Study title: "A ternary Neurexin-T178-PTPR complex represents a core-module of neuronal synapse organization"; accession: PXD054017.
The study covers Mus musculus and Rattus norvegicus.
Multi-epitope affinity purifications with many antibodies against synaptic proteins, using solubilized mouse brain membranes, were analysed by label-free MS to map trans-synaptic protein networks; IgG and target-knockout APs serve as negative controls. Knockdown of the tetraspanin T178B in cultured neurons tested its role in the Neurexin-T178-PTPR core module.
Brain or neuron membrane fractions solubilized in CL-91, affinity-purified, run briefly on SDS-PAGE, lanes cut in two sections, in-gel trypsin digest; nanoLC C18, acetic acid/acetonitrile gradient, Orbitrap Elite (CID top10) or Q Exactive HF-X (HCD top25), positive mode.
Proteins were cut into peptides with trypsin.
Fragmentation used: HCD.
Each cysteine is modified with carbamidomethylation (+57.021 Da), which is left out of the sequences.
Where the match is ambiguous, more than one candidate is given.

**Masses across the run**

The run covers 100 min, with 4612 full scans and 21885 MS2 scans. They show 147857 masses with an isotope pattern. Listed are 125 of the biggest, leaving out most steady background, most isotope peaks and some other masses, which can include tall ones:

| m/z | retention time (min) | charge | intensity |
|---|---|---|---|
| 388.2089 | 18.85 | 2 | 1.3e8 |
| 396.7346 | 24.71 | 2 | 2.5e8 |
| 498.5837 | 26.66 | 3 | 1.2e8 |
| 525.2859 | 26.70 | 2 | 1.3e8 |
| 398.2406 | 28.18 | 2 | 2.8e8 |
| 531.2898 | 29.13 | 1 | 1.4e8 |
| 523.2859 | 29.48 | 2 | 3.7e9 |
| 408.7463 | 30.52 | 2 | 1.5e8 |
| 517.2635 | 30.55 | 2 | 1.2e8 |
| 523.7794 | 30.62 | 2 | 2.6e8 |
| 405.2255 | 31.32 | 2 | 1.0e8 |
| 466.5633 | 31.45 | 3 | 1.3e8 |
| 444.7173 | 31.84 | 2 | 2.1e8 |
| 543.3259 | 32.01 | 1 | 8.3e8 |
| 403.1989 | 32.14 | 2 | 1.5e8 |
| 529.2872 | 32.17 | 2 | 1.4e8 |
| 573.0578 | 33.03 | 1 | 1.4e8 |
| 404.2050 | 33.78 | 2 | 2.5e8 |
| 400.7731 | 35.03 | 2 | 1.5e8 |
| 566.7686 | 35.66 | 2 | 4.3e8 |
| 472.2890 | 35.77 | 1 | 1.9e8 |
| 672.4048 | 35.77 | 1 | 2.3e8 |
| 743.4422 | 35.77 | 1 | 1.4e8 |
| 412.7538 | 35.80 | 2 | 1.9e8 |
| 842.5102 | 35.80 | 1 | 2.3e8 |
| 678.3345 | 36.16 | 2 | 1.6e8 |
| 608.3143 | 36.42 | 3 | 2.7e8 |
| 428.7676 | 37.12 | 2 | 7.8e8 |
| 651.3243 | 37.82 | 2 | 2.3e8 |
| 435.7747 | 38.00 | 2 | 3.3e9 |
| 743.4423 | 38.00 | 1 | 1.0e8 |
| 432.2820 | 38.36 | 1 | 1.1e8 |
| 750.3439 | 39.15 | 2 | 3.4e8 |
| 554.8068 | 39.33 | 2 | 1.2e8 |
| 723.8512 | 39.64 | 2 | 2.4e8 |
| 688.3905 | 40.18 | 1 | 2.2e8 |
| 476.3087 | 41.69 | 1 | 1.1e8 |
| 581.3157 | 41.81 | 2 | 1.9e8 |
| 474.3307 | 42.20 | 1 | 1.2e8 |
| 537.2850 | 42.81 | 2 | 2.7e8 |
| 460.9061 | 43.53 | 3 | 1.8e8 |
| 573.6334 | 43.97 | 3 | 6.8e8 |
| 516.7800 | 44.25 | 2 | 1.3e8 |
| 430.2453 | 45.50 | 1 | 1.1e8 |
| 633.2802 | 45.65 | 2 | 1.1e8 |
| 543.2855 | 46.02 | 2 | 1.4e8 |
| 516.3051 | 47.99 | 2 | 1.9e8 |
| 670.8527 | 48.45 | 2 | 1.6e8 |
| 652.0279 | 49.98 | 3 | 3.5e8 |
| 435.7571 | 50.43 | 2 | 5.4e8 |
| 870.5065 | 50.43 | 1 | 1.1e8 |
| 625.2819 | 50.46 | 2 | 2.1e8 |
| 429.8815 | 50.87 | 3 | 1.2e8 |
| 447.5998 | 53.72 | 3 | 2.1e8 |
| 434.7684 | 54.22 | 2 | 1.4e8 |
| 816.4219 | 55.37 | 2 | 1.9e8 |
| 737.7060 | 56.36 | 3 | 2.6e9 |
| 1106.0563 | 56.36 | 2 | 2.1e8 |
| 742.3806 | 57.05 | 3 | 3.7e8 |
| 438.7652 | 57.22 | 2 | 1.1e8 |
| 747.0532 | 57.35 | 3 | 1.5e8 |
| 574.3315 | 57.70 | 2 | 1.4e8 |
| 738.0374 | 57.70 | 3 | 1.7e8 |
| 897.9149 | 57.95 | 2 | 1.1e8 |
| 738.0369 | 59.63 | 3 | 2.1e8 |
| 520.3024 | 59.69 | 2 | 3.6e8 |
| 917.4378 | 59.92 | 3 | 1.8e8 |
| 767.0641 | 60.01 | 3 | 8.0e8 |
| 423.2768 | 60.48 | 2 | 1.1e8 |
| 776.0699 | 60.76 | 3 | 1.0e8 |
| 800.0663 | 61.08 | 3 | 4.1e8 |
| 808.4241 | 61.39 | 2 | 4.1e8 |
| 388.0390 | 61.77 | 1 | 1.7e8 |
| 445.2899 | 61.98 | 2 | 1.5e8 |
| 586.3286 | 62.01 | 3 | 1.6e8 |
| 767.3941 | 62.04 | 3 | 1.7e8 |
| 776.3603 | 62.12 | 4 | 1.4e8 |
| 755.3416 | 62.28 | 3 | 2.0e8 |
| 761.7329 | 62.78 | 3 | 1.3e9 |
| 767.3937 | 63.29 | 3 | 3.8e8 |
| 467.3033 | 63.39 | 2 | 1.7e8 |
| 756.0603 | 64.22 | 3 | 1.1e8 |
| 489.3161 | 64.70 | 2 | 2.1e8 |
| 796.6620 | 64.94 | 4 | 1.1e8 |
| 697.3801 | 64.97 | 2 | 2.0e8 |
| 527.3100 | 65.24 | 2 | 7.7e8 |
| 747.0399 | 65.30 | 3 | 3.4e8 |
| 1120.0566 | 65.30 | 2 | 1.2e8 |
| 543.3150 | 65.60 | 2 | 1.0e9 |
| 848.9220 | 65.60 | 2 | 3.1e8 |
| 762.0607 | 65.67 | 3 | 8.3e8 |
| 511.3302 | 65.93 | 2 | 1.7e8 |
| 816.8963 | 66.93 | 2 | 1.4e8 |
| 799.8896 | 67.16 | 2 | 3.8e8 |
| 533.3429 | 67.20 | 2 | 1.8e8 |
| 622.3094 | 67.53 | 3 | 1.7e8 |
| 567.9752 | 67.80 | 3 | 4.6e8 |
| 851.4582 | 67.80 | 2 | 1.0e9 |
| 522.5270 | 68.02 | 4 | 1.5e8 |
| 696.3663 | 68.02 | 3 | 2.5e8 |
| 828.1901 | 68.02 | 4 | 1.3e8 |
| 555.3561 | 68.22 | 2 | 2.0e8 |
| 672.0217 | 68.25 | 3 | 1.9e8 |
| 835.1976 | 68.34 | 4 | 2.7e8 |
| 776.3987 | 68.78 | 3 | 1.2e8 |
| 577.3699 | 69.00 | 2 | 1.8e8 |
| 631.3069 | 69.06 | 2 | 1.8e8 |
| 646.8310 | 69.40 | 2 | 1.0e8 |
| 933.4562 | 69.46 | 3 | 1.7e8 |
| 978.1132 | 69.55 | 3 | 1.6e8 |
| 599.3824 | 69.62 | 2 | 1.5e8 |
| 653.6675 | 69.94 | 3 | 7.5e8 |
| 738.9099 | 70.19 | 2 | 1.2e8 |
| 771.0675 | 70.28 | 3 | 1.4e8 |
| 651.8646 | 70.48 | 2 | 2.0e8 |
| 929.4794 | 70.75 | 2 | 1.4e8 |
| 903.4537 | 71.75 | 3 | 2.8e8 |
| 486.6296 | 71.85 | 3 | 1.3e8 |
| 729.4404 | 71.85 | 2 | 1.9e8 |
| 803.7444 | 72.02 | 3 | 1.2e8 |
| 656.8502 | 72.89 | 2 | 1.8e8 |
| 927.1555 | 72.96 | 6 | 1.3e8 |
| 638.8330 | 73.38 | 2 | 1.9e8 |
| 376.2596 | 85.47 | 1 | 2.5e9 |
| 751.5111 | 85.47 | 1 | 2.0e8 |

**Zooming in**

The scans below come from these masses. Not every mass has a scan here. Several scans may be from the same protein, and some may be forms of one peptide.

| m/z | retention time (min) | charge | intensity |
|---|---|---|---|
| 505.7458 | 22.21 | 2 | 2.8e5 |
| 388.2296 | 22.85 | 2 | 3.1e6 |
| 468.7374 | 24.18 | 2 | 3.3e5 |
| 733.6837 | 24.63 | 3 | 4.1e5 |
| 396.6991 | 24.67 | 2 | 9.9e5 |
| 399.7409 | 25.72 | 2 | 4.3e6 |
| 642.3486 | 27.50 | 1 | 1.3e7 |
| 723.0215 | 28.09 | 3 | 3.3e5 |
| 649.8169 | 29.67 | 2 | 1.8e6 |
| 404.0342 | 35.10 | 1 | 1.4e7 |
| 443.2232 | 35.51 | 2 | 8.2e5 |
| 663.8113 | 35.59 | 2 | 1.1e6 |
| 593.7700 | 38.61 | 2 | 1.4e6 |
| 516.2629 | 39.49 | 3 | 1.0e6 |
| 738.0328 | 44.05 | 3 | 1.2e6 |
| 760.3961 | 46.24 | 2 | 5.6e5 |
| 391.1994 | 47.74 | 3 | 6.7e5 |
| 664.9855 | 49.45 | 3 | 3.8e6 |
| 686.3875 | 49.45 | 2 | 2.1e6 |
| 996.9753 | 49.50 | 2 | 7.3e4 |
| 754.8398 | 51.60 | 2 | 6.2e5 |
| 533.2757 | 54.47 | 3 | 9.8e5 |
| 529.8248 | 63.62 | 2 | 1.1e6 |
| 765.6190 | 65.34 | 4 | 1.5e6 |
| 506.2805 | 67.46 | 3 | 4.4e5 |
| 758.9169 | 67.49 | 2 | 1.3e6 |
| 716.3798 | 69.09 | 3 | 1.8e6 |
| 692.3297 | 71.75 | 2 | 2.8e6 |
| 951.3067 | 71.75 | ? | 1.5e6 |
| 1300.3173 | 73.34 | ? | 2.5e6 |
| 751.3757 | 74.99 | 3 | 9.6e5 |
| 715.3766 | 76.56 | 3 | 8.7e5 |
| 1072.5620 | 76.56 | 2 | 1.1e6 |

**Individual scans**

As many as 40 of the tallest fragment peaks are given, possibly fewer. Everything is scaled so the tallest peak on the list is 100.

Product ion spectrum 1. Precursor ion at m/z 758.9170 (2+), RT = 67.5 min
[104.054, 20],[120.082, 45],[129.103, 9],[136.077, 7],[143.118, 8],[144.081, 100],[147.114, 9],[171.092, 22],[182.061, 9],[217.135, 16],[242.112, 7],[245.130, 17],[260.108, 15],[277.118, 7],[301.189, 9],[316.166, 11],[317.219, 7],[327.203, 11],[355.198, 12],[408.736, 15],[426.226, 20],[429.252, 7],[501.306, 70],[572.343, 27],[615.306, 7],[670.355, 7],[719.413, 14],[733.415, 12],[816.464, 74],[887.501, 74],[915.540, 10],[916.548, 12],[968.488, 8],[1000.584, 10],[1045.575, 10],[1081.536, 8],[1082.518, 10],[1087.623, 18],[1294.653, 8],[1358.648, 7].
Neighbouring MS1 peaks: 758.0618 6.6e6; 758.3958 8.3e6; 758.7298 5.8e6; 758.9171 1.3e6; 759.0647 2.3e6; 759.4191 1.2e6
Proposed sequence: GLMQSLPTFIQGPK - 90%
Protein: Complement C1q-like protein 3 (C1ql3, Q9ESN4, Mus musculus)
Annotated peaks: 104.05 imm(M); 120.08 imm(F); 129.10 y1-H2O+; 143.12 a2+; 147.11 y1+; 301.19 y3+; 429.25 y4+; 887.50 y8+; 1000.58 y9+; 1087.62 y10+

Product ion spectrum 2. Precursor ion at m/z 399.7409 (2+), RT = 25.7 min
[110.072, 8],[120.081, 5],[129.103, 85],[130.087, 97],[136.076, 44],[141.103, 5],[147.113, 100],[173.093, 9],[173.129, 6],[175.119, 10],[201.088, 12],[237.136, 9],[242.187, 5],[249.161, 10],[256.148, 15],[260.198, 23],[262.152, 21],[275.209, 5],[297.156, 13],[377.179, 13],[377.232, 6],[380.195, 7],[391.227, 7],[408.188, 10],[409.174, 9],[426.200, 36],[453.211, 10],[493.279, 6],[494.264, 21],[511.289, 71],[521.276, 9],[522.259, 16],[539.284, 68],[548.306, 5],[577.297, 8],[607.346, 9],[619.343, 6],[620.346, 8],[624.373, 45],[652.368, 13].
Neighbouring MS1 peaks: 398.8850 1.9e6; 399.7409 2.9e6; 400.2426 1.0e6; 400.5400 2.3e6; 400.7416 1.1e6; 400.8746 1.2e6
Proposed sequence: QAPELLK - 45%; or KPPTDLK - 10%
Annotated peaks for the first candidate: 129.10 y1-H2O+; 130.09 y1-NH3+; 147.11 y1+; 242.19 y2-H2O+; 260.20 y2+; 297.16 b3+; 391.23 precursor-NH3++; 408.19 b4-H2O+; 409.17 b4-NH3+; 426.20 b4+; 511.29 a5+; 521.28 b5-H2O+; 522.26 b5-NH3+; 539.28 b5+; 624.37 a6+; 652.37 b6+

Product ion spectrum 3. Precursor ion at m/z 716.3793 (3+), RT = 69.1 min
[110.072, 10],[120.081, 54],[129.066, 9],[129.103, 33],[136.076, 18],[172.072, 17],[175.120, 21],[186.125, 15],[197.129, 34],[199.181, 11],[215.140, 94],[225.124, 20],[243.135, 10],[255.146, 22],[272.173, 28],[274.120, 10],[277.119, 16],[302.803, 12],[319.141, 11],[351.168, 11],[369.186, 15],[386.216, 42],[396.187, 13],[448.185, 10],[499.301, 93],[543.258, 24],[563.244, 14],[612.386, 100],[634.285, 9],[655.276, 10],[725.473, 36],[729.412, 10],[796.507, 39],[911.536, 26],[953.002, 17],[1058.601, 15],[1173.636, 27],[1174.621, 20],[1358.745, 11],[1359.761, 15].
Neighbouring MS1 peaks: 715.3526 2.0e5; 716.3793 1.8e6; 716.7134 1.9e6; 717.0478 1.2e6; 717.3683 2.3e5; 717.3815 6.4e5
Proposed sequence: EIGNFEVGKDFDALLINPR - 99%
Protein: Guanine deaminase (Gda, Q9WTT6, Rattus norvegicus)
Annotated peaks: 120.08 imm(F); 172.07 internal GN; 175.12 y1+; 186.13 internal GK; 215.14 a2+; 225.12 b2-H2O+; 243.14 b2+; 255.15 y2-NH3+; 272.17 y2+; 277.12 internal FE; 319.14 internal GNF; 369.19 y3-NH3+; 386.22 y3+; 396.19 b4-H2O+; 448.19 internal GNFE; 499.30 y4+; 543.26 b5-H2O+; 612.39 y5+; 725.47 y6+; 729.41 y13++; 796.51 y7+; 911.54 y8+; 953.00 y17++; 1058.60 y9+; 1173.64 y10+; 1358.75 y12+

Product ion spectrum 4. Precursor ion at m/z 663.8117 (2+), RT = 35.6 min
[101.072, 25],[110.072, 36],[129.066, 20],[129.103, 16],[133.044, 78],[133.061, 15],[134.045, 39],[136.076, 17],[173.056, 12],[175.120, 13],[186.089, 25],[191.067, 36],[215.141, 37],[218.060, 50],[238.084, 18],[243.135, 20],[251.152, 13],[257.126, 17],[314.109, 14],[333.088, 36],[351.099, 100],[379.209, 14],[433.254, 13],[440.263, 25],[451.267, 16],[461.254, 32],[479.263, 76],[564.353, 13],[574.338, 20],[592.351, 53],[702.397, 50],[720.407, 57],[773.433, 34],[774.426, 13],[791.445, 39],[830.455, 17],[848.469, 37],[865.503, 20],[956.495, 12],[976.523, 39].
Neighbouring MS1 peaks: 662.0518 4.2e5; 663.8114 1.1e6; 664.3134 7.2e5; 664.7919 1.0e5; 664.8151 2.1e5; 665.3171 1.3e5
Proposed sequence: [Formyl]-GGGGGGPGSFQPAPR - 35%
Protein: Purine rich element binding protein B (ENSRNOG00000062895, A0A8I5ZNK4, Rattus norvegicus), if the peptide is right
Annotated peaks: 101.07 imm(Q); 175.12 y1+; 314.11 b5+; 440.26 y4+; 956.50 y9+

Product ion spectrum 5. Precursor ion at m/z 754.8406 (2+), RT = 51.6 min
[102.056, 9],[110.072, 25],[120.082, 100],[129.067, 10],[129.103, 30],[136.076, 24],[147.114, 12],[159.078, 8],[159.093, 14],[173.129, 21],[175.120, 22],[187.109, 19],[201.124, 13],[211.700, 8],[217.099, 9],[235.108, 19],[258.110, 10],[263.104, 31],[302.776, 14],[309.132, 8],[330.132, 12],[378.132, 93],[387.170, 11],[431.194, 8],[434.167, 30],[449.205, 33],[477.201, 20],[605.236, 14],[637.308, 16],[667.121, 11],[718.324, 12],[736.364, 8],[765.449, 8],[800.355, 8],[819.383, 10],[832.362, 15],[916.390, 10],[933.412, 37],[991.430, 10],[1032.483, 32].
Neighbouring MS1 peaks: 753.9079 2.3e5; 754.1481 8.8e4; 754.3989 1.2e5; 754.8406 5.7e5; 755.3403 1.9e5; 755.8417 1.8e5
Proposed sequence: FDDVVTNLGNHYD - 99%
Protein: Complement C1q-like protein 3 (C1ql3, Q9ESN4, Mus musculus) (or a close relative)
Annotated peaks: 110.07 imm(H); 120.08 imm(F); 136.08 imm(Y); 173.13 internal VT-CO; 201.12 internal VT; 235.11 a2+; 263.10 b2+; 309.13 internal GNH; 330.13 internal DDV; 378.13 b3+; 434.17 y3+; 449.21 a4+; 477.20 b4+; 605.24 y5+; 718.32 y6+; 832.36 y7+; 916.39 y8-NH3+; 933.41 y8+; 1032.48 y9+

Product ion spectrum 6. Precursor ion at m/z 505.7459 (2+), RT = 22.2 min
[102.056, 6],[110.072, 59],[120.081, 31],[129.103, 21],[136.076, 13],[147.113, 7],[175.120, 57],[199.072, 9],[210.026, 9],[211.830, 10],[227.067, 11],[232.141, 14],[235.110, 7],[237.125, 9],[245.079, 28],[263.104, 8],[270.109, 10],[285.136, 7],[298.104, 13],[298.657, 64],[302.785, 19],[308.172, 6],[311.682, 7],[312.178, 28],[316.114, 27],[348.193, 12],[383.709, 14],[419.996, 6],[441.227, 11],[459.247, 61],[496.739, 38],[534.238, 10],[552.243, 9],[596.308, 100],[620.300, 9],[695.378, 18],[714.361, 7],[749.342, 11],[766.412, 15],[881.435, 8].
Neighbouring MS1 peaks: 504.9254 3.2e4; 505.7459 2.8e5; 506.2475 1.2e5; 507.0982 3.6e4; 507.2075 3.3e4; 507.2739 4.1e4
Proposed sequence: EDAVHFHR - 99%
Protein: Oxygen-dependent coproporphyrinogen-III oxidase, mitochondrial (Cpox, Q3B7D0, Rattus norvegicus)
Annotated peaks: 102.06 a1+; 110.07 imm(H); 120.08 imm(F); 175.12 y1+; 227.07 b2-H2O+; 245.08 b2+; 285.14 internal HF; 298.10 b3-H2O+; 298.66 y4++; 308.17 internal AVH; 312.18 y2+; 316.11 b3+; 348.19 y5++; 383.71 y6++; 441.23 y7++; 459.25 y3+; 496.74 precursor-H2O++; 534.24 b5-H2O+; 552.24 b5+; 596.31 y4+; 695.38 y5+; 766.41 y6+; 881.44 y7+

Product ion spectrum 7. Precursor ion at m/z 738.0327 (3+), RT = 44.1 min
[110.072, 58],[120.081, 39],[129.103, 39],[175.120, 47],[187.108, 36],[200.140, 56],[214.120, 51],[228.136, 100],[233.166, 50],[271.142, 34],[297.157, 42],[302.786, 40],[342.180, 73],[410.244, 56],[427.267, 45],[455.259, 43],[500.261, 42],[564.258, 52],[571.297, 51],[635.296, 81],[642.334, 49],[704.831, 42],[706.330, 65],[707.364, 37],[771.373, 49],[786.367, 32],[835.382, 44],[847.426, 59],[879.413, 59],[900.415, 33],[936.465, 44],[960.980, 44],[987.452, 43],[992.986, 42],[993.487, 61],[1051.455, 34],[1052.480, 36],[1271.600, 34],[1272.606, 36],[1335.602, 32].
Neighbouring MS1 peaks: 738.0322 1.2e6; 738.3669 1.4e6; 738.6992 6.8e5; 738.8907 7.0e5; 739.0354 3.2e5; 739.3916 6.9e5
Proposed sequence: AGVNISVVHGNLSEEAANQM[Oxidation]R - 99%
Protein: Oxygen-dependent coproporphyrinogen-III oxidase, mitochondrial (Cpox, Q3B7D0, Rattus norvegicus)
Annotated peaks: 110.07 imm(H); 175.12 y1+; 187.11 internal SV; 200.14 a3+; 214.12 internal VN; 228.14 b3+; 271.14 internal GVN; 342.18 b4+; 427.27 a5+; 455.26 b5+; 500.26 y4-CH4SO+; 564.26 y4+; 571.30 y5-CH4SO+; 635.30 y5+; 642.33 y6-CH4SO+; 706.33 y6+; 771.37 y7-CH4SO+; 786.37 y14++; 835.38 y7+; 847.43 y16-CH4SO++; 879.41 y16++; 960.98 y18-CH4SO++; 987.45 y9-CH4SO+; 992.99 y18++; 993.49 y18++ isotope; 1051.46 y9+; 1271.60 y12-CH4SO+; 1272.61 y12-CH4SO+ isotope; 1335.60 y12+

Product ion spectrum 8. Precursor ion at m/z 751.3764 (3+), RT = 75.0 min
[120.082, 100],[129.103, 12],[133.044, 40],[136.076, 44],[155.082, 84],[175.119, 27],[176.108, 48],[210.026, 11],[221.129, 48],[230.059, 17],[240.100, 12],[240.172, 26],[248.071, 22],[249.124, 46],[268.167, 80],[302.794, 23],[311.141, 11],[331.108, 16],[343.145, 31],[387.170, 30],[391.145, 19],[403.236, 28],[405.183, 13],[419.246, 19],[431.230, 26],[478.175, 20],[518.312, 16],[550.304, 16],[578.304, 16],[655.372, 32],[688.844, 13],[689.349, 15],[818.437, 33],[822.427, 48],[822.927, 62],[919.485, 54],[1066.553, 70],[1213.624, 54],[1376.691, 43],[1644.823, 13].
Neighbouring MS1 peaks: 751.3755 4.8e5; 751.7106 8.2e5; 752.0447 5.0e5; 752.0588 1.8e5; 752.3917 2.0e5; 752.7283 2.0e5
Proposed sequence: FTCSIPGIYFFTYHVLMR - 99%
Protein: Complement C1q-like protein 3 (C1ql3, Q9ESN4, Mus musculus)
Annotated peaks: 120.08 imm(F); 133.04 imm(C(cam)); 136.08 imm(Y); 155.08 internal PG; 175.12 y1+; 221.13 a2+; 230.06 internal CS-H2O; 248.07 internal CS; 249.12 b2+; 268.17 internal IPG; 311.14 internal YF; 391.15 b3-H2O+; 419.25 y3+; 431.23 internal PGIY; 478.18 b4-H2O+; 518.31 y4+; 578.30 internal PGIYF; 655.37 y5+; 688.84 y10++; 689.35 y10++ isotope; 818.44 y6+; 822.43 y13++; 822.93 y13++ isotope; 919.49 y7+; 1066.55 y8+; 1213.62 y9+; 1376.69 y10+

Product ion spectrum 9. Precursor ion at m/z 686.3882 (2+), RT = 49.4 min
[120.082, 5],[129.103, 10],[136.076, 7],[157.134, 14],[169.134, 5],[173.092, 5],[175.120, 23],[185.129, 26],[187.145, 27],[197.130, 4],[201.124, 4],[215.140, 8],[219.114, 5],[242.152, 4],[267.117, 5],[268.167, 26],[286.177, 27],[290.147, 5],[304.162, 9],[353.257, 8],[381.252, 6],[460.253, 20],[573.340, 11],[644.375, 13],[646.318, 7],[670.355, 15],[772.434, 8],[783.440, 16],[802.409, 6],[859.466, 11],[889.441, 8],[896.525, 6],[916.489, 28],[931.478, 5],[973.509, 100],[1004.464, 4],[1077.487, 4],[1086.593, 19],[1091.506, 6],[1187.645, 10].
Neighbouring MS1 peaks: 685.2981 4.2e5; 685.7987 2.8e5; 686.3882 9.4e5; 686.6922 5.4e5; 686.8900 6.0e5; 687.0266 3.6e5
Proposed sequence: LATLGGSQALGLDR - 99%
Protein: Guanine deaminase (Gda, Q9WTT6, Rattus norvegicus)
Annotated peaks: 157.13 a2+; 173.09 internal AT; 175.12 y1+; 185.13 b2+; 187.15 internal TL-CO; 197.13 internal TL-H2O; 215.14 internal TL; 242.15 internal ALG; 268.17 b3-H2O+; 286.18 b3+; 290.15 y2+; 381.25 b4-H2O+; 460.25 y4+; 573.34 y5+; 644.38 y6+; 772.43 y7+; 859.47 y8+; 916.49 y9+; 973.51 y10+; 1086.59 y11+; 1187.65 y12+

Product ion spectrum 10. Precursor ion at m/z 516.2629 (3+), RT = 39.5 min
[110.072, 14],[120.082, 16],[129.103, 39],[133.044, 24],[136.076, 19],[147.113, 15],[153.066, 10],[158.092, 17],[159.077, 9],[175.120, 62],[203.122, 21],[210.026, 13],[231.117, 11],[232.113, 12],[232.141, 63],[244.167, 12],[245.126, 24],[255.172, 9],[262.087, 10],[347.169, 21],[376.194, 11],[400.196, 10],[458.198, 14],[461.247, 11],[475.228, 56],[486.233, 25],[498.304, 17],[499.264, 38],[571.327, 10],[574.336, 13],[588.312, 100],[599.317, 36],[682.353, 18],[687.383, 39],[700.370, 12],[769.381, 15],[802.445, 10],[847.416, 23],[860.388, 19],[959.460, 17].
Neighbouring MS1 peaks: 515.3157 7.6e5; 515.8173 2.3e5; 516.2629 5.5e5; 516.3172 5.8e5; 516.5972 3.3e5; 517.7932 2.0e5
Proposed sequence: KEGGGGITCVLQDGR - 99%
Protein: Oxygen-dependent coproporphyrinogen-III oxidase, mitochondrial (Cpox, Q3B7D0, Rattus norvegicus)
Annotated peaks: 133.04 imm(C(cam)); 158.09 y1-NH3+; 175.12 y1+; 232.14 y2+; 262.09 internal TC; 347.17 y3+; 458.20 y4-NH3+; 475.23 y4+; 486.23 b6+; 588.31 y5+; 599.32 b7+; 682.35 b8-H2O+; 687.38 y6+; 700.37 b8+; 847.42 y7+; 860.39 b9+; 959.46 b10+

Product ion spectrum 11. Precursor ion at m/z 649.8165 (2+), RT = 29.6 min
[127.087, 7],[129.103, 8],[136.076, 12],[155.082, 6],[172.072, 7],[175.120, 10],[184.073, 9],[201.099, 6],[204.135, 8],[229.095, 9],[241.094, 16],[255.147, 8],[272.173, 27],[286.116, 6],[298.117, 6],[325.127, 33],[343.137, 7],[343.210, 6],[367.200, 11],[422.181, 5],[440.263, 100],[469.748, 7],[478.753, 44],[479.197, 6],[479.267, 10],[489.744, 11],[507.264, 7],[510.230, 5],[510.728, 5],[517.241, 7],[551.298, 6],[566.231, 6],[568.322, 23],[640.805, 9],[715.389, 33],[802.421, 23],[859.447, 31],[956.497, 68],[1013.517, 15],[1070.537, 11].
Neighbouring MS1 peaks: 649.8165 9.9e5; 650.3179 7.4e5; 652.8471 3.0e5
Proposed sequence: GGGGGGPGSFQPAPR - 99%
Protein: Purine rich element binding protein B (ENSRNOG00000062895, A0A8I5ZNK4, Rattus norvegicus)
Annotated peaks: 127.09 internal GP-CO; 155.08 internal GP; 172.07 b3+; 175.12 y1+; 201.10 a4+; 229.10 b4+; 255.15 y2-NH3+; 272.17 y2+; 286.12 b5+; 325.13 b6-H2O+; 343.14 b6+; 343.21 y3+; 422.18 b7-H2O+; 440.26 y4+; 469.75 y9-H2O++; 478.75 y9++; 479.20 b8-H2O+; 507.26 y10++; 517.24 internal PGSFQ; 551.30 y5-NH3+; 566.23 b9-H2O+; 568.32 y5+; 715.39 y6+; 802.42 y7+; 859.45 y8+; 956.50 y9+; 1013.52 y10+; 1070.54 y11+

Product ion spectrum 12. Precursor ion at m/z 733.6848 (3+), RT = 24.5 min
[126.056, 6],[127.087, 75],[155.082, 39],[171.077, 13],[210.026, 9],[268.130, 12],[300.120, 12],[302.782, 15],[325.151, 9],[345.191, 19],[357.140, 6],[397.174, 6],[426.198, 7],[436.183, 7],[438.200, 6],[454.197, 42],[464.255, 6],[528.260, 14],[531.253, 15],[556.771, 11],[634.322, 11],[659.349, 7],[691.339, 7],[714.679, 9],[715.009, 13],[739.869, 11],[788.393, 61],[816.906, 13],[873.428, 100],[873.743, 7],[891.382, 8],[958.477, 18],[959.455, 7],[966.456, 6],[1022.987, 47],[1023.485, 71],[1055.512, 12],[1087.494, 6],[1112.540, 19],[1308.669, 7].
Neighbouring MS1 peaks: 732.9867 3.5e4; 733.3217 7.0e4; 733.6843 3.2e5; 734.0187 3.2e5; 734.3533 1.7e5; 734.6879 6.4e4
Proposed sequence: GPP[Oxidation]GEP[Oxidation]GPP[Oxidation]GPVGPP[Oxidation]GEKGEP[Oxidation]GR - 65%; or GPP[Oxidation]GEP[Oxidation]GPPGP[Oxidation]VGPP[Oxidation]GEKGEP[Oxidation]GR - 10%
Protein: Complement C1q-like protein 3 (C1ql3, Q9ESN4, Mus musculus), if the peptide is right
Annotated peaks for the first candidate: 127.09 a2+; 155.08 b2+; 171.08 internal P[Oxidation]G; 268.13 b3+; 300.12 internal P[Oxidation]GE; 325.15 b4+; 345.19 y3+; 357.14 internal GEP[Oxidation]G; 397.17 internal PP[Oxidation]GE; 426.20 a5+; 436.18 b5-H2O+; 438.20 internal P[Oxidation]GPP[Oxidation]G; 454.20 b5+; 528.26 y10++; 531.25 y5+; 556.77 y11++; 659.35 y6+; 714.68 y22+++; 715.01 y22+++ isotope; 739.87 y15++; 788.39 y7+; 816.91 y17++; 873.43 y18++; 891.38 b10+; 966.46 y20++; 1022.99 y21++; 1023.49 y21++ isotope; 1055.51 y10+; 1087.49 b12+; 1112.54 y11+; 1308.67 y13+

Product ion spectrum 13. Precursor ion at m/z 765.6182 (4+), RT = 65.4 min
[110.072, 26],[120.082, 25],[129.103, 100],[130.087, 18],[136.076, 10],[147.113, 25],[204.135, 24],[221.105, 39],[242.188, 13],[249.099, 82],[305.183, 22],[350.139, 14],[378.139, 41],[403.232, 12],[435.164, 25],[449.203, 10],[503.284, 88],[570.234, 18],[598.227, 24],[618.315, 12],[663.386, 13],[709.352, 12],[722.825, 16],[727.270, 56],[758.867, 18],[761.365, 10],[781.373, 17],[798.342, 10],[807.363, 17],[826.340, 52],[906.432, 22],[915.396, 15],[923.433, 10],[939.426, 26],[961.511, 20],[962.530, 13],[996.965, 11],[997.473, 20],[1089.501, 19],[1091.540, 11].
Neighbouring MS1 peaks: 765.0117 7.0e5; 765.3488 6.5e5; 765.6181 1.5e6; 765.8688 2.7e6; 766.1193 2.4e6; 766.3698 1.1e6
Proposed sequence: [Gln->pyro-Glu]-QHEGYEVLKFDDVVTNLGNHYDPTTGK - 99%
Protein: Complement C1q-like protein 3 (C1ql3, Q9ESN4, Mus musculus)
Annotated peaks: 110.07 imm(H); 120.08 imm(F); 129.10 y1-H2O+; 130.09 y1-NH3+; 136.08 imm(Y); 147.11 y1+; 204.14 y2+; 221.11 a2+; 242.19 internal LK; 249.10 b2+; 305.18 y3+; 378.14 b3+; 435.16 b4+; 449.20 internal GYEV; 503.28 y5+; 570.23 a5+; 598.23 b5+; 618.32 y6+; 722.83 b12++; 727.27 b6+; 761.37 precursor-NH3++++; 781.37 y7+; 798.34 a7+; 826.34 b7+; 923.43 y17++; 939.43 b8+; 996.97 y18++; 997.47 y18++ isotope; 1089.50 y10+

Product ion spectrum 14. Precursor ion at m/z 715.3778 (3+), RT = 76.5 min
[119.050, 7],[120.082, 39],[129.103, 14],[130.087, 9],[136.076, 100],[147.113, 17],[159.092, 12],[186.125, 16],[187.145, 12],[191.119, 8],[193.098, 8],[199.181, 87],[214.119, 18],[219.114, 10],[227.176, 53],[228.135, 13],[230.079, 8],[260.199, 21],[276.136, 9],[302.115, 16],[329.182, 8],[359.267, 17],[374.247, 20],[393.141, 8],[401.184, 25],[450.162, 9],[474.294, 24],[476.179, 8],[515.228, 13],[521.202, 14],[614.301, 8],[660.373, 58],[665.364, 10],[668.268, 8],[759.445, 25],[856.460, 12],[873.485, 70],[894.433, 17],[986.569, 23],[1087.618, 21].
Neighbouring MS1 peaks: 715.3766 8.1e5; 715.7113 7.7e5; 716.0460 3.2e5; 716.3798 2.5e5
Proposed sequence: LLFAGYNDYTINVWDVLK - 99%
Protein: Guanine nucleotide-binding protein subunit beta-5 (Gnb5, P62881, Mus musculus)
Annotated peaks: 120.08 imm(F); 129.10 y1-H2O+; 130.09 y1-NH3+; 136.08 imm(Y); 147.11 y1+; 159.09 imm(W); 186.13 internal NV-CO; 191.12 internal FA-CO; 199.18 a2+; 214.12 internal NV; 219.11 internal FA; 227.18 b2+; 228.14 internal IN; 230.08 internal ND; 260.20 y2+; 276.14 internal FAG; 302.12 internal WD; 329.18 internal TIN; 359.27 y3+; 374.25 b3+; 393.14 internal YND; 401.18 internal VWD; 450.16 internal GYND; 474.29 y4+; 515.23 internal NVWD; 660.37 y5+; 665.36 b6+; 759.45 y6+; 856.46 y7-NH3+; 873.49 y7+; 894.43 b8+; 986.57 y8+; 1087.62 y9+

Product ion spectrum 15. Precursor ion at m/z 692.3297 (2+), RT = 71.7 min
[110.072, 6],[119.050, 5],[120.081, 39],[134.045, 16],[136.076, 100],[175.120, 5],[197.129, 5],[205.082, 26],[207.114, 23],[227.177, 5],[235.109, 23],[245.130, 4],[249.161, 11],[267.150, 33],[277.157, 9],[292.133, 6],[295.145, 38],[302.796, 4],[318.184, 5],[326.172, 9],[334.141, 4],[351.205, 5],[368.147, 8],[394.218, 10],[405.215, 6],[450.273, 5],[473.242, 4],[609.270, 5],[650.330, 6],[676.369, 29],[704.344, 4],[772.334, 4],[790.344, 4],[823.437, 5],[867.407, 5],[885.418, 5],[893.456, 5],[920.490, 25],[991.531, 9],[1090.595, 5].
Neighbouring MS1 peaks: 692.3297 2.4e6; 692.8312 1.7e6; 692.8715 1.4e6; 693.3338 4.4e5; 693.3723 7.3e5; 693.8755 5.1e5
Proposed sequence: YSTFSGFIIYAD - 90%
Protein: Complement C1q-like protein 3 (C1ql3, Q9ESN4, Mus musculus)
Annotated peaks: 120.08 imm(F); 134.05 y1+; 136.08 imm(Y); 205.08 y2+; 292.13 internal FSG; 318.18 internal GFI; 334.14 b3-H2O+; 368.15 y3+; 405.22 internal SGFI; 772.33 b7-H2O+; 790.34 b7+

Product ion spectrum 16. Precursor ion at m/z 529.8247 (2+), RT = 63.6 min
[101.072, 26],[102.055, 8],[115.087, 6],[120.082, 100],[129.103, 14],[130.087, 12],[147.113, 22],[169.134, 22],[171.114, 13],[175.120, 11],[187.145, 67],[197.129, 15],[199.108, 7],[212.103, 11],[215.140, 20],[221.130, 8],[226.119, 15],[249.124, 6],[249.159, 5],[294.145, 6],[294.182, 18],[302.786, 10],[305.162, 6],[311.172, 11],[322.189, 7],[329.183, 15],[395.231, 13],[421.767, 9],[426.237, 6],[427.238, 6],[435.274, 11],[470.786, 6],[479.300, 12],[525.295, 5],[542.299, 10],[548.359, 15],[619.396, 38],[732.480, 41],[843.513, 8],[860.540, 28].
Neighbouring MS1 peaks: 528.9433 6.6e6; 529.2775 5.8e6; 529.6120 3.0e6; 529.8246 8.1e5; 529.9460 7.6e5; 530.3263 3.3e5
Proposed sequence: TPQLALIFR - 99%
Protein: a variant or close relative of Guanine deaminase (Gda, Q9WTT6, Rattus norvegicus)
Annotated peaks: 101.07 imm(Q); 120.08 imm(F); 171.11 a2+; 175.12 y1+; 199.11 b2+; 226.12 internal PQ; 305.16 y2-NH3+; 322.19 y2+; 435.27 y3+; 470.79 y8-NH3++; 479.30 y8++; 548.36 y4+; 619.40 y5+; 732.48 y6+; 843.51 y7-NH3+; 860.54 y7+
Likely interfering peptide: TLNPVFNEQFTFK/3 at m/z 528.94, with 147.11 y1+; 215.14 b2+; 294.18 y2+; 329.18 b3+; 395.23 y3+; 426.24 b4+; 542.30 y4+

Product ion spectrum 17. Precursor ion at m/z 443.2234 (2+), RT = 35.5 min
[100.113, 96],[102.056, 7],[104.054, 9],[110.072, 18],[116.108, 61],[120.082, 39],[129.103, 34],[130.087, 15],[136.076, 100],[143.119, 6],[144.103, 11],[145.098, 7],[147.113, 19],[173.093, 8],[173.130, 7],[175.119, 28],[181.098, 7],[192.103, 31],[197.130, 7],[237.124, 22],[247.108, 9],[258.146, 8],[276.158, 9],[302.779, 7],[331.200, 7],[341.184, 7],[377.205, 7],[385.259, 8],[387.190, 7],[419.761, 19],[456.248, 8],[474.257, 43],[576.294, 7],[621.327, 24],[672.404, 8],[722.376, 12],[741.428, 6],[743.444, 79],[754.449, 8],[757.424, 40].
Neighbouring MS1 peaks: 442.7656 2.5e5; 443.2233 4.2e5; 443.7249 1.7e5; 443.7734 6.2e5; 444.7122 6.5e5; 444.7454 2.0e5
Proposed sequence: YTFPTEK - 99%
Protein: Guanine deaminase (Gda, Q9WTT6, Rattus norvegicus)
Annotated peaks: 102.06 imm(E); 120.08 imm(F); 129.10 y1-H2O+; 130.09 y1-NH3+; 136.08 imm(Y); 147.11 y1+; 237.12 a2+; 247.11 b2-H2O+; 258.15 y2-H2O+; 276.16 y2+; 377.21 y3+; 456.25 y4-H2O+; 474.26 y4+; 621.33 y5+; 722.38 y6+

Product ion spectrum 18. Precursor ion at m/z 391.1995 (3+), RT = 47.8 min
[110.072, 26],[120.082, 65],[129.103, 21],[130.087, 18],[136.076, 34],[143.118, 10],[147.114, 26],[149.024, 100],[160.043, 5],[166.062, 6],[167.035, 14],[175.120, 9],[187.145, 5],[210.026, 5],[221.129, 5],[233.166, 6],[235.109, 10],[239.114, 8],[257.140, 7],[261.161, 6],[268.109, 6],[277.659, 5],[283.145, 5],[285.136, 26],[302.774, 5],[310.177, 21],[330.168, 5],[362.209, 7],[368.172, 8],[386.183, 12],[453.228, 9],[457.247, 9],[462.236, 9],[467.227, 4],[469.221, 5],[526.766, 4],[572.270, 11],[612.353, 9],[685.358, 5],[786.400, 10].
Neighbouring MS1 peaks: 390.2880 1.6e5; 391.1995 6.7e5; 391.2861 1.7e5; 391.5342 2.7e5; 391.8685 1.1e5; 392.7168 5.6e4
Proposed sequence: TFHTLDFYK - 99%
Protein: Large ribosomal subunit protein mL38 (Mrpl38, Q5PQN9, Rattus norvegicus)
Annotated peaks: 110.07 imm(H); 120.08 imm(F); 129.10 y1-H2O+; 130.09 y1-NH3+; 136.08 imm(Y); 147.11 y1+; 221.13 a2+; 235.11 b4-H2O++; 239.11 internal HT; 257.14 internal FH-CO; 285.14 internal FH; 310.18 y2+; 330.17 internal TLD; 368.17 b3-H2O+; 386.18 b3+; 453.23 y7-H2O++; 457.25 y3+; 462.24 y7++; 467.23 internal HTLD; 469.22 b4-H2O+; 526.77 y8-H2O++; 572.27 y4+; 685.36 y5+; 786.40 y6+

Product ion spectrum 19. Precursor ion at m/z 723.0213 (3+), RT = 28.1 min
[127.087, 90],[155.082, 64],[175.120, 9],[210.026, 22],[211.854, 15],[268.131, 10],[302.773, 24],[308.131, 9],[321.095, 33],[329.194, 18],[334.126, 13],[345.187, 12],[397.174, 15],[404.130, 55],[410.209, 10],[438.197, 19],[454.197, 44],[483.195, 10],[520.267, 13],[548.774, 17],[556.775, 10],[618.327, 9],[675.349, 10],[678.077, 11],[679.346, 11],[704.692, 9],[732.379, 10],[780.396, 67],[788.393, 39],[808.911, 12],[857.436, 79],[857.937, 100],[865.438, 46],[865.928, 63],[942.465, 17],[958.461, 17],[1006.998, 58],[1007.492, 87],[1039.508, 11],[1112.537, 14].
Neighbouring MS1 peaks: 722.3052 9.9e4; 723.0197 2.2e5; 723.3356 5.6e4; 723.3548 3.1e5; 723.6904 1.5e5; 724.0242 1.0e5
Proposed sequence: GPPGEP[Oxidation]GPP[Oxidation]GPVGPP[Oxidation]GEKGEPGR - 30%; or GPPGEP[Oxidation]GPP[Oxidation]GPVGPPGEKGEP[Oxidation]GR - 25%; or GPP[Oxidation]GEPGPP[Oxidation]GPVGPP[Oxidation]GEKGEPGR - 5%
Protein: Complement C1q-like protein 3 (C1ql3, Q9ESN4, Mus musculus), if the peptide is right
Annotated peaks for the first candidate: 127.09 a2+; 155.08 b2+; 175.12 y1+; 268.13 internal P[Oxidation]GP; 329.19 y3+; 397.17 internal PGEP[Oxidation]; 438.20 b5+; 454.20 internal PGEP[Oxidation]G; 520.27 y10++; 548.77 y11++; 675.35 y14++; 780.40 y16++; 808.91 y17++; 865.44 y18++; 942.47 y9+; 958.46 y20++; 1007.00 y21++; 1007.49 y21++ isotope; 1039.51 y10+

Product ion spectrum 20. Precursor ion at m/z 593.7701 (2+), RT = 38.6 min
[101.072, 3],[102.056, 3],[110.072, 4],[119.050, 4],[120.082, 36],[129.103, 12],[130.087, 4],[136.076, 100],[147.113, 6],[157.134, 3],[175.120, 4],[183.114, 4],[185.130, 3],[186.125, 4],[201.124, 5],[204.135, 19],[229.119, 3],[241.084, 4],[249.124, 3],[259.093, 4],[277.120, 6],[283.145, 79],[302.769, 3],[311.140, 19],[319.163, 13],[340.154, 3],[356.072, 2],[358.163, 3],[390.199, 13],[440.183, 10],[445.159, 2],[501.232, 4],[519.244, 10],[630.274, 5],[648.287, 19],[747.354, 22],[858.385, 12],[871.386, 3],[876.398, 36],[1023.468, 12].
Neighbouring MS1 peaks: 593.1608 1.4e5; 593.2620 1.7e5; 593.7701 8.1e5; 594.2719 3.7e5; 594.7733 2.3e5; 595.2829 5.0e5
Proposed sequence: YFEVEEADGK - 99%
Protein: Oxygen-dependent coproporphyrinogen-III oxidase, mitochondrial (Cpox, Q3B7D0, Rattus norvegicus)
Annotated peaks: 102.06 imm(E); 120.08 imm(F); 129.10 y1-H2O+; 130.09 y1-NH3+; 136.08 imm(Y); 147.11 y1+; 186.13 y2-H2O+; 201.12 internal EV-CO; 204.14 y2+; 229.12 internal EV; 241.08 internal EE-H2O; 249.12 internal FE-CO; 259.09 internal EE; 277.12 internal FE; 283.15 a2+; 311.14 b2+; 319.16 y3+; 340.15 internal EVE-H2O; 358.16 internal EVE; 390.20 y4+; 440.18 b3+; 445.16 internal EEAD; 501.23 y5-H2O+; 519.24 y5+; 630.27 y6-H2O+; 648.29 y6+; 747.35 y7+; 858.39 y8-H2O+; 876.40 y8+; 1023.47 y9+

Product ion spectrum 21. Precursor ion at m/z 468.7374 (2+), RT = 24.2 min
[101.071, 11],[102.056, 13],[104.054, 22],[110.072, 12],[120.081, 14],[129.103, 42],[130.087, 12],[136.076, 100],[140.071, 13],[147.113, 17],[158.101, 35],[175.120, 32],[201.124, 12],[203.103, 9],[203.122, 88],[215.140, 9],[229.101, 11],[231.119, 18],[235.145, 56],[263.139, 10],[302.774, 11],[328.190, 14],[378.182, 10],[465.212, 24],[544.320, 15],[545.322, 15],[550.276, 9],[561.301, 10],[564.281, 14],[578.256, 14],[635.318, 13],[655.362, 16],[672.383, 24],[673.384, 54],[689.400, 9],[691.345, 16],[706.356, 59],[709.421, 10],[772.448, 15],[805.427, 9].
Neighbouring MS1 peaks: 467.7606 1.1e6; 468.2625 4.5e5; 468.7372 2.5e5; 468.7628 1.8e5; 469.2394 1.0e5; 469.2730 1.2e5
Proposed sequence: MVAAVSCAK - 99%
Protein: Methylcrotonoyl-CoA carboxylase beta chain, mitochondrial (Mccc2, Q5XIT9, Rattus norvegicus)
Annotated peaks: 104.05 imm(M); 129.10 y1-H2O+; 130.09 y1-NH3+; 147.11 y1+; 201.12 y2-NH3+; 203.12 a2+; 231.12 b2+; 378.18 y3+; 465.21 y4+; 564.28 y5+; 635.32 y6+; 706.36 y7+; 805.43 y8+

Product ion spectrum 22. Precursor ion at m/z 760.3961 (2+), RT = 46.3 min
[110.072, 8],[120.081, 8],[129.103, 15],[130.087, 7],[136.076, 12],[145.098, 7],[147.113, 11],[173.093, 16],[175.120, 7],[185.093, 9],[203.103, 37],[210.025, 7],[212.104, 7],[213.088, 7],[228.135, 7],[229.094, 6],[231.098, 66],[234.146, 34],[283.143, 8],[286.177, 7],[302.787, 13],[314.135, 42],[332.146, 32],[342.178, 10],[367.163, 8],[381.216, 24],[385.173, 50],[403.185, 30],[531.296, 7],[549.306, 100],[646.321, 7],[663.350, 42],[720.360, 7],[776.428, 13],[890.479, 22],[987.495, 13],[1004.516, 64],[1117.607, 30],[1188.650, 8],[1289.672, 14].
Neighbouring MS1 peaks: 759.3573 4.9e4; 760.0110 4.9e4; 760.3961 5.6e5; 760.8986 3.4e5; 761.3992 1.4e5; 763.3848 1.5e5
Proposed sequence: TETAINNLNPAFSK - 99%
Protein: Copine-2 (Cpne2, F1M1L9, Rattus norvegicus)
Annotated peaks: 120.08 imm(F); 129.10 y1-H2O+; 130.09 y1-NH3+; 145.10 internal TA-CO; 147.11 y1+; 173.09 internal TA; 203.10 a2+; 212.10 internal NP; 213.09 b2-H2O+; 228.14 internal IN; 229.09 internal NN; 231.10 b2+; 234.15 y2+; 283.14 internal NPA; 286.18 internal TAI; 314.14 b3-H2O+; 332.15 b3+; 342.18 internal INN; 381.22 y3+; 385.17 b4-H2O+; 403.19 b4+; 531.30 y5-H2O+; 549.31 y5+; 646.32 y6-NH3+; 663.35 y6+; 776.43 y7+; 890.48 y8+; 987.50 y9-NH3+; 1004.52 y9+; 1117.61 y10+; 1188.65 y11+

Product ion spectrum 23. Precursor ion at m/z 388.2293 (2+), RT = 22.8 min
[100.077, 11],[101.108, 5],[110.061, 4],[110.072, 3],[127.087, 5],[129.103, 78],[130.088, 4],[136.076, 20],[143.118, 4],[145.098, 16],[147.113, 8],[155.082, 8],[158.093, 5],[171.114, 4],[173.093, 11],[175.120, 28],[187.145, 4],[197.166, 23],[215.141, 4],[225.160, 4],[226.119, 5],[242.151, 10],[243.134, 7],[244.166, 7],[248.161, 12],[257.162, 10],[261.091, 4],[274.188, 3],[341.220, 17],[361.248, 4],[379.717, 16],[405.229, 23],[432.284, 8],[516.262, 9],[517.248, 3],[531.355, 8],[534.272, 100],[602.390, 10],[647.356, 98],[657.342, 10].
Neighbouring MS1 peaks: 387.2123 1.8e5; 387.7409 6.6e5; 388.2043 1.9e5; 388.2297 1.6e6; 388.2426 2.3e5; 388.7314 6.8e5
Proposed sequence: KGAVCLK - 95%
Protein: RCG28590 (rCG_28590, A6HW83, Rattus norvegicus)
Annotated peaks: 101.11 a1+; 129.10 y1-H2O+; 130.09 y1-NH3+; 147.11 y1+; 257.16 b3+; 379.72 precursor-NH3++; 516.26 b5+; 647.36 y6+

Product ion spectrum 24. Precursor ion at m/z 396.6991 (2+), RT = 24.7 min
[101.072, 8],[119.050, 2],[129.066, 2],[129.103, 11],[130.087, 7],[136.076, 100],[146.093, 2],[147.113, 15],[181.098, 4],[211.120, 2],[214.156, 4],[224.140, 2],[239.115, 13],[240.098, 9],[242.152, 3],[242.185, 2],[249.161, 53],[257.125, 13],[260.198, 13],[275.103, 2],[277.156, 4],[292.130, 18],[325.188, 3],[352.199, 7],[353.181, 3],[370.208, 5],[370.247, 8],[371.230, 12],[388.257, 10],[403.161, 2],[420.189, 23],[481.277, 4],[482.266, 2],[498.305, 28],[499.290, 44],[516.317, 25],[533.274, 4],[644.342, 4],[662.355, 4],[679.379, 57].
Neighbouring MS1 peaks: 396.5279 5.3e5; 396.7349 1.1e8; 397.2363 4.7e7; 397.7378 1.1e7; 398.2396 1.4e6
Proposed sequence: no reliable match

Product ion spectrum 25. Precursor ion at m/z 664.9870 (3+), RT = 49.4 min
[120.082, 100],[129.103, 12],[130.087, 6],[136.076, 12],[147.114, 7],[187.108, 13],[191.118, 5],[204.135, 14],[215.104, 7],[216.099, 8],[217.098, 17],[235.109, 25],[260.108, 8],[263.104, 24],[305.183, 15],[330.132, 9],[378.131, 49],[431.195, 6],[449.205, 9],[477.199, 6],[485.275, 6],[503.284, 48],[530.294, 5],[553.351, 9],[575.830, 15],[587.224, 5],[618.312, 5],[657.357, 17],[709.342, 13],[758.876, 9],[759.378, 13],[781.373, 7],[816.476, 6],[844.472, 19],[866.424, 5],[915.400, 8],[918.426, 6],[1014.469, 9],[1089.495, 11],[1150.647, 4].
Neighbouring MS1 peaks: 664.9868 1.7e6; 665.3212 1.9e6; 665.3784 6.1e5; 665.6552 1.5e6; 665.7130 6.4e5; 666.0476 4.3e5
Against scan 5, the neutral mass is about 484.27 Da heavier. The peaks in common include that scan's b2+, b3+ and b4+. Moved by the same mass: that scan's y5+ to 1089.50 (y10+ here).
Proposed sequence: FDDVVTNLGNHYDPTTGK - 99%
Protein: Complement C1q-like protein 3 (C1ql3, Q9ESN4, Mus musculus) (or a close relative)
Annotated peaks: 120.08 imm(F); 129.10 y1-H2O+; 130.09 y1-NH3+; 136.08 imm(Y); 147.11 y1+; 187.11 y2-NH3+; 204.14 y2+; 215.10 internal DV; 216.10 internal TN; 235.11 a2+; 263.10 b2+; 305.18 y3+; 330.13 internal DDV; 378.13 b3+; 449.21 a4+; 477.20 b4+; 485.28 y5-H2O+; 503.28 y5+; 618.31 y6+; 709.34 y13++; 758.88 y14++; 759.38 y14++ isotope; 781.37 y7+; 915.40 b17-NH3++; 1014.47 y9-H2O+; 1089.50 y10+

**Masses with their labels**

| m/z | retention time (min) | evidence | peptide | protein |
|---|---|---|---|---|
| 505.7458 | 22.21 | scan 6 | EDAVHFHR | Cpox |
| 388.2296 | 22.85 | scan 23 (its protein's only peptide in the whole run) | KGAVCLK | RCG28590 (A6HW83) (rests on one peptide) |
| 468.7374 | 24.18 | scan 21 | MVAAVSCAK | Mccc2 |
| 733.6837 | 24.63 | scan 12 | GPP[Oxidation]GEP[Oxidation]GPP[Oxidation]GPVGPP[Oxidation]GEKGEP[Oxidation]GR (uncertain) | C1ql3, if the peptide is right |
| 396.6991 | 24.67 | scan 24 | not assigned | - |
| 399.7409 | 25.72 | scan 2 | QAPELLK (only a guess) | - |
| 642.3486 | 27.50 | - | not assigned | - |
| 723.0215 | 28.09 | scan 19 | GPPGEP[Oxidation]GPP[Oxidation]GPVGPP[Oxidation]GEKGEPGR (only a guess) | C1ql3, if the peptide is right |
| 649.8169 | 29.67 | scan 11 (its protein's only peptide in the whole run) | GGGGGGPGSFQPAPR | Purine rich element binding protein B (A0A8I5ZNK4) (rests on one peptide) |
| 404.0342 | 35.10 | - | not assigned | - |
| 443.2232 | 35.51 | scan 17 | YTFPTEK | Gda |
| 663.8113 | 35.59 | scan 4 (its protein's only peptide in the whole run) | [Formyl]-GGGGGGPGSFQPAPR (only a guess) | Purine rich element binding protein B (A0A8I5ZNK4), if the peptide is right (rests on one peptide) |
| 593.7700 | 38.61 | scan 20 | YFEVEEADGK | Cpox |
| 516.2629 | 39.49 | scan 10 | KEGGGGITCVLQDGR | Cpox |
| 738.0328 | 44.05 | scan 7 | AGVNISVVHGNLSEEAANQM[Oxidation]R | Cpox |
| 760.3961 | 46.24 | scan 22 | TETAINNLNPAFSK | Cpne2 |
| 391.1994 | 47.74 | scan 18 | TFHTLDFYK | Mrpl38 |
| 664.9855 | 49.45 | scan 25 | FDDVVTNLGNHYDPTTGK | C1ql3 (or a close relative) |
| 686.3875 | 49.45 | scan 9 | LATLGGSQALGLDR | Gda |
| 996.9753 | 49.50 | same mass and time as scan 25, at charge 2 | FDDVVTNLGNHYDPTTGK | C1ql3 (or a close relative) |
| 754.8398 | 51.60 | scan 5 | FDDVVTNLGNHYD | C1ql3 (or a close relative) |
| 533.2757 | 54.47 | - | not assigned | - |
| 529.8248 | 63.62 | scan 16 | TPQLALIFR | a variant or close relative of Gda |
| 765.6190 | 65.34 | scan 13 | [Gln->pyro-Glu]-QHEGYEVLKFDDVVTNLGNHYDPTTGK | C1ql3 |
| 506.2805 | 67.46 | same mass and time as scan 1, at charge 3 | GLMQSLPTFIQGPK | C1ql3 |
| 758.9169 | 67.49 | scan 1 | GLMQSLPTFIQGPK | C1ql3 |
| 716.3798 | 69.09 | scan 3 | EIGNFEVGKDFDALLINPR | Gda |
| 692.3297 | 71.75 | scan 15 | YSTFSGFIIYAD | C1ql3 |
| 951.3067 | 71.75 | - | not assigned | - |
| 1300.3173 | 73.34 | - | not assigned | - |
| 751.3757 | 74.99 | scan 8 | FTCSIPGIYFFTYHVLMR | C1ql3 |
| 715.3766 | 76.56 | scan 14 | LLFAGYNDYTINVWDVLK | Gnb5 |
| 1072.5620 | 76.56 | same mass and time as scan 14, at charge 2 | LLFAGYNDYTINVWDVLK | Gnb5 |

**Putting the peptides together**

- Scans 1, 5, 8, 13, 15 and 25: 6 peptides of Complement C1q-like protein 3 (C1ql3, Q9ESN4, Mus musculus). These scans cover residues 50-63, 136-180 and 244-255 of its 255 residues. 2 of the peptides could also come from a close relative. Scans 12 and 19 may belong here too.
- Scans 3, 9, 16 and 17: 4 peptides of Guanine deaminase (Gda, Q9WTT6, Rattus norvegicus) or of its close relatives.
- Scans 6, 7, 10 and 20: 4 peptides of Oxygen-dependent coproporphyrinogen-III oxidase, mitochondrial (Cpox, Q3B7D0, Rattus norvegicus). These scans cover residues 173-187, 192-212, 252-261 and 280-287 of its 443 residues.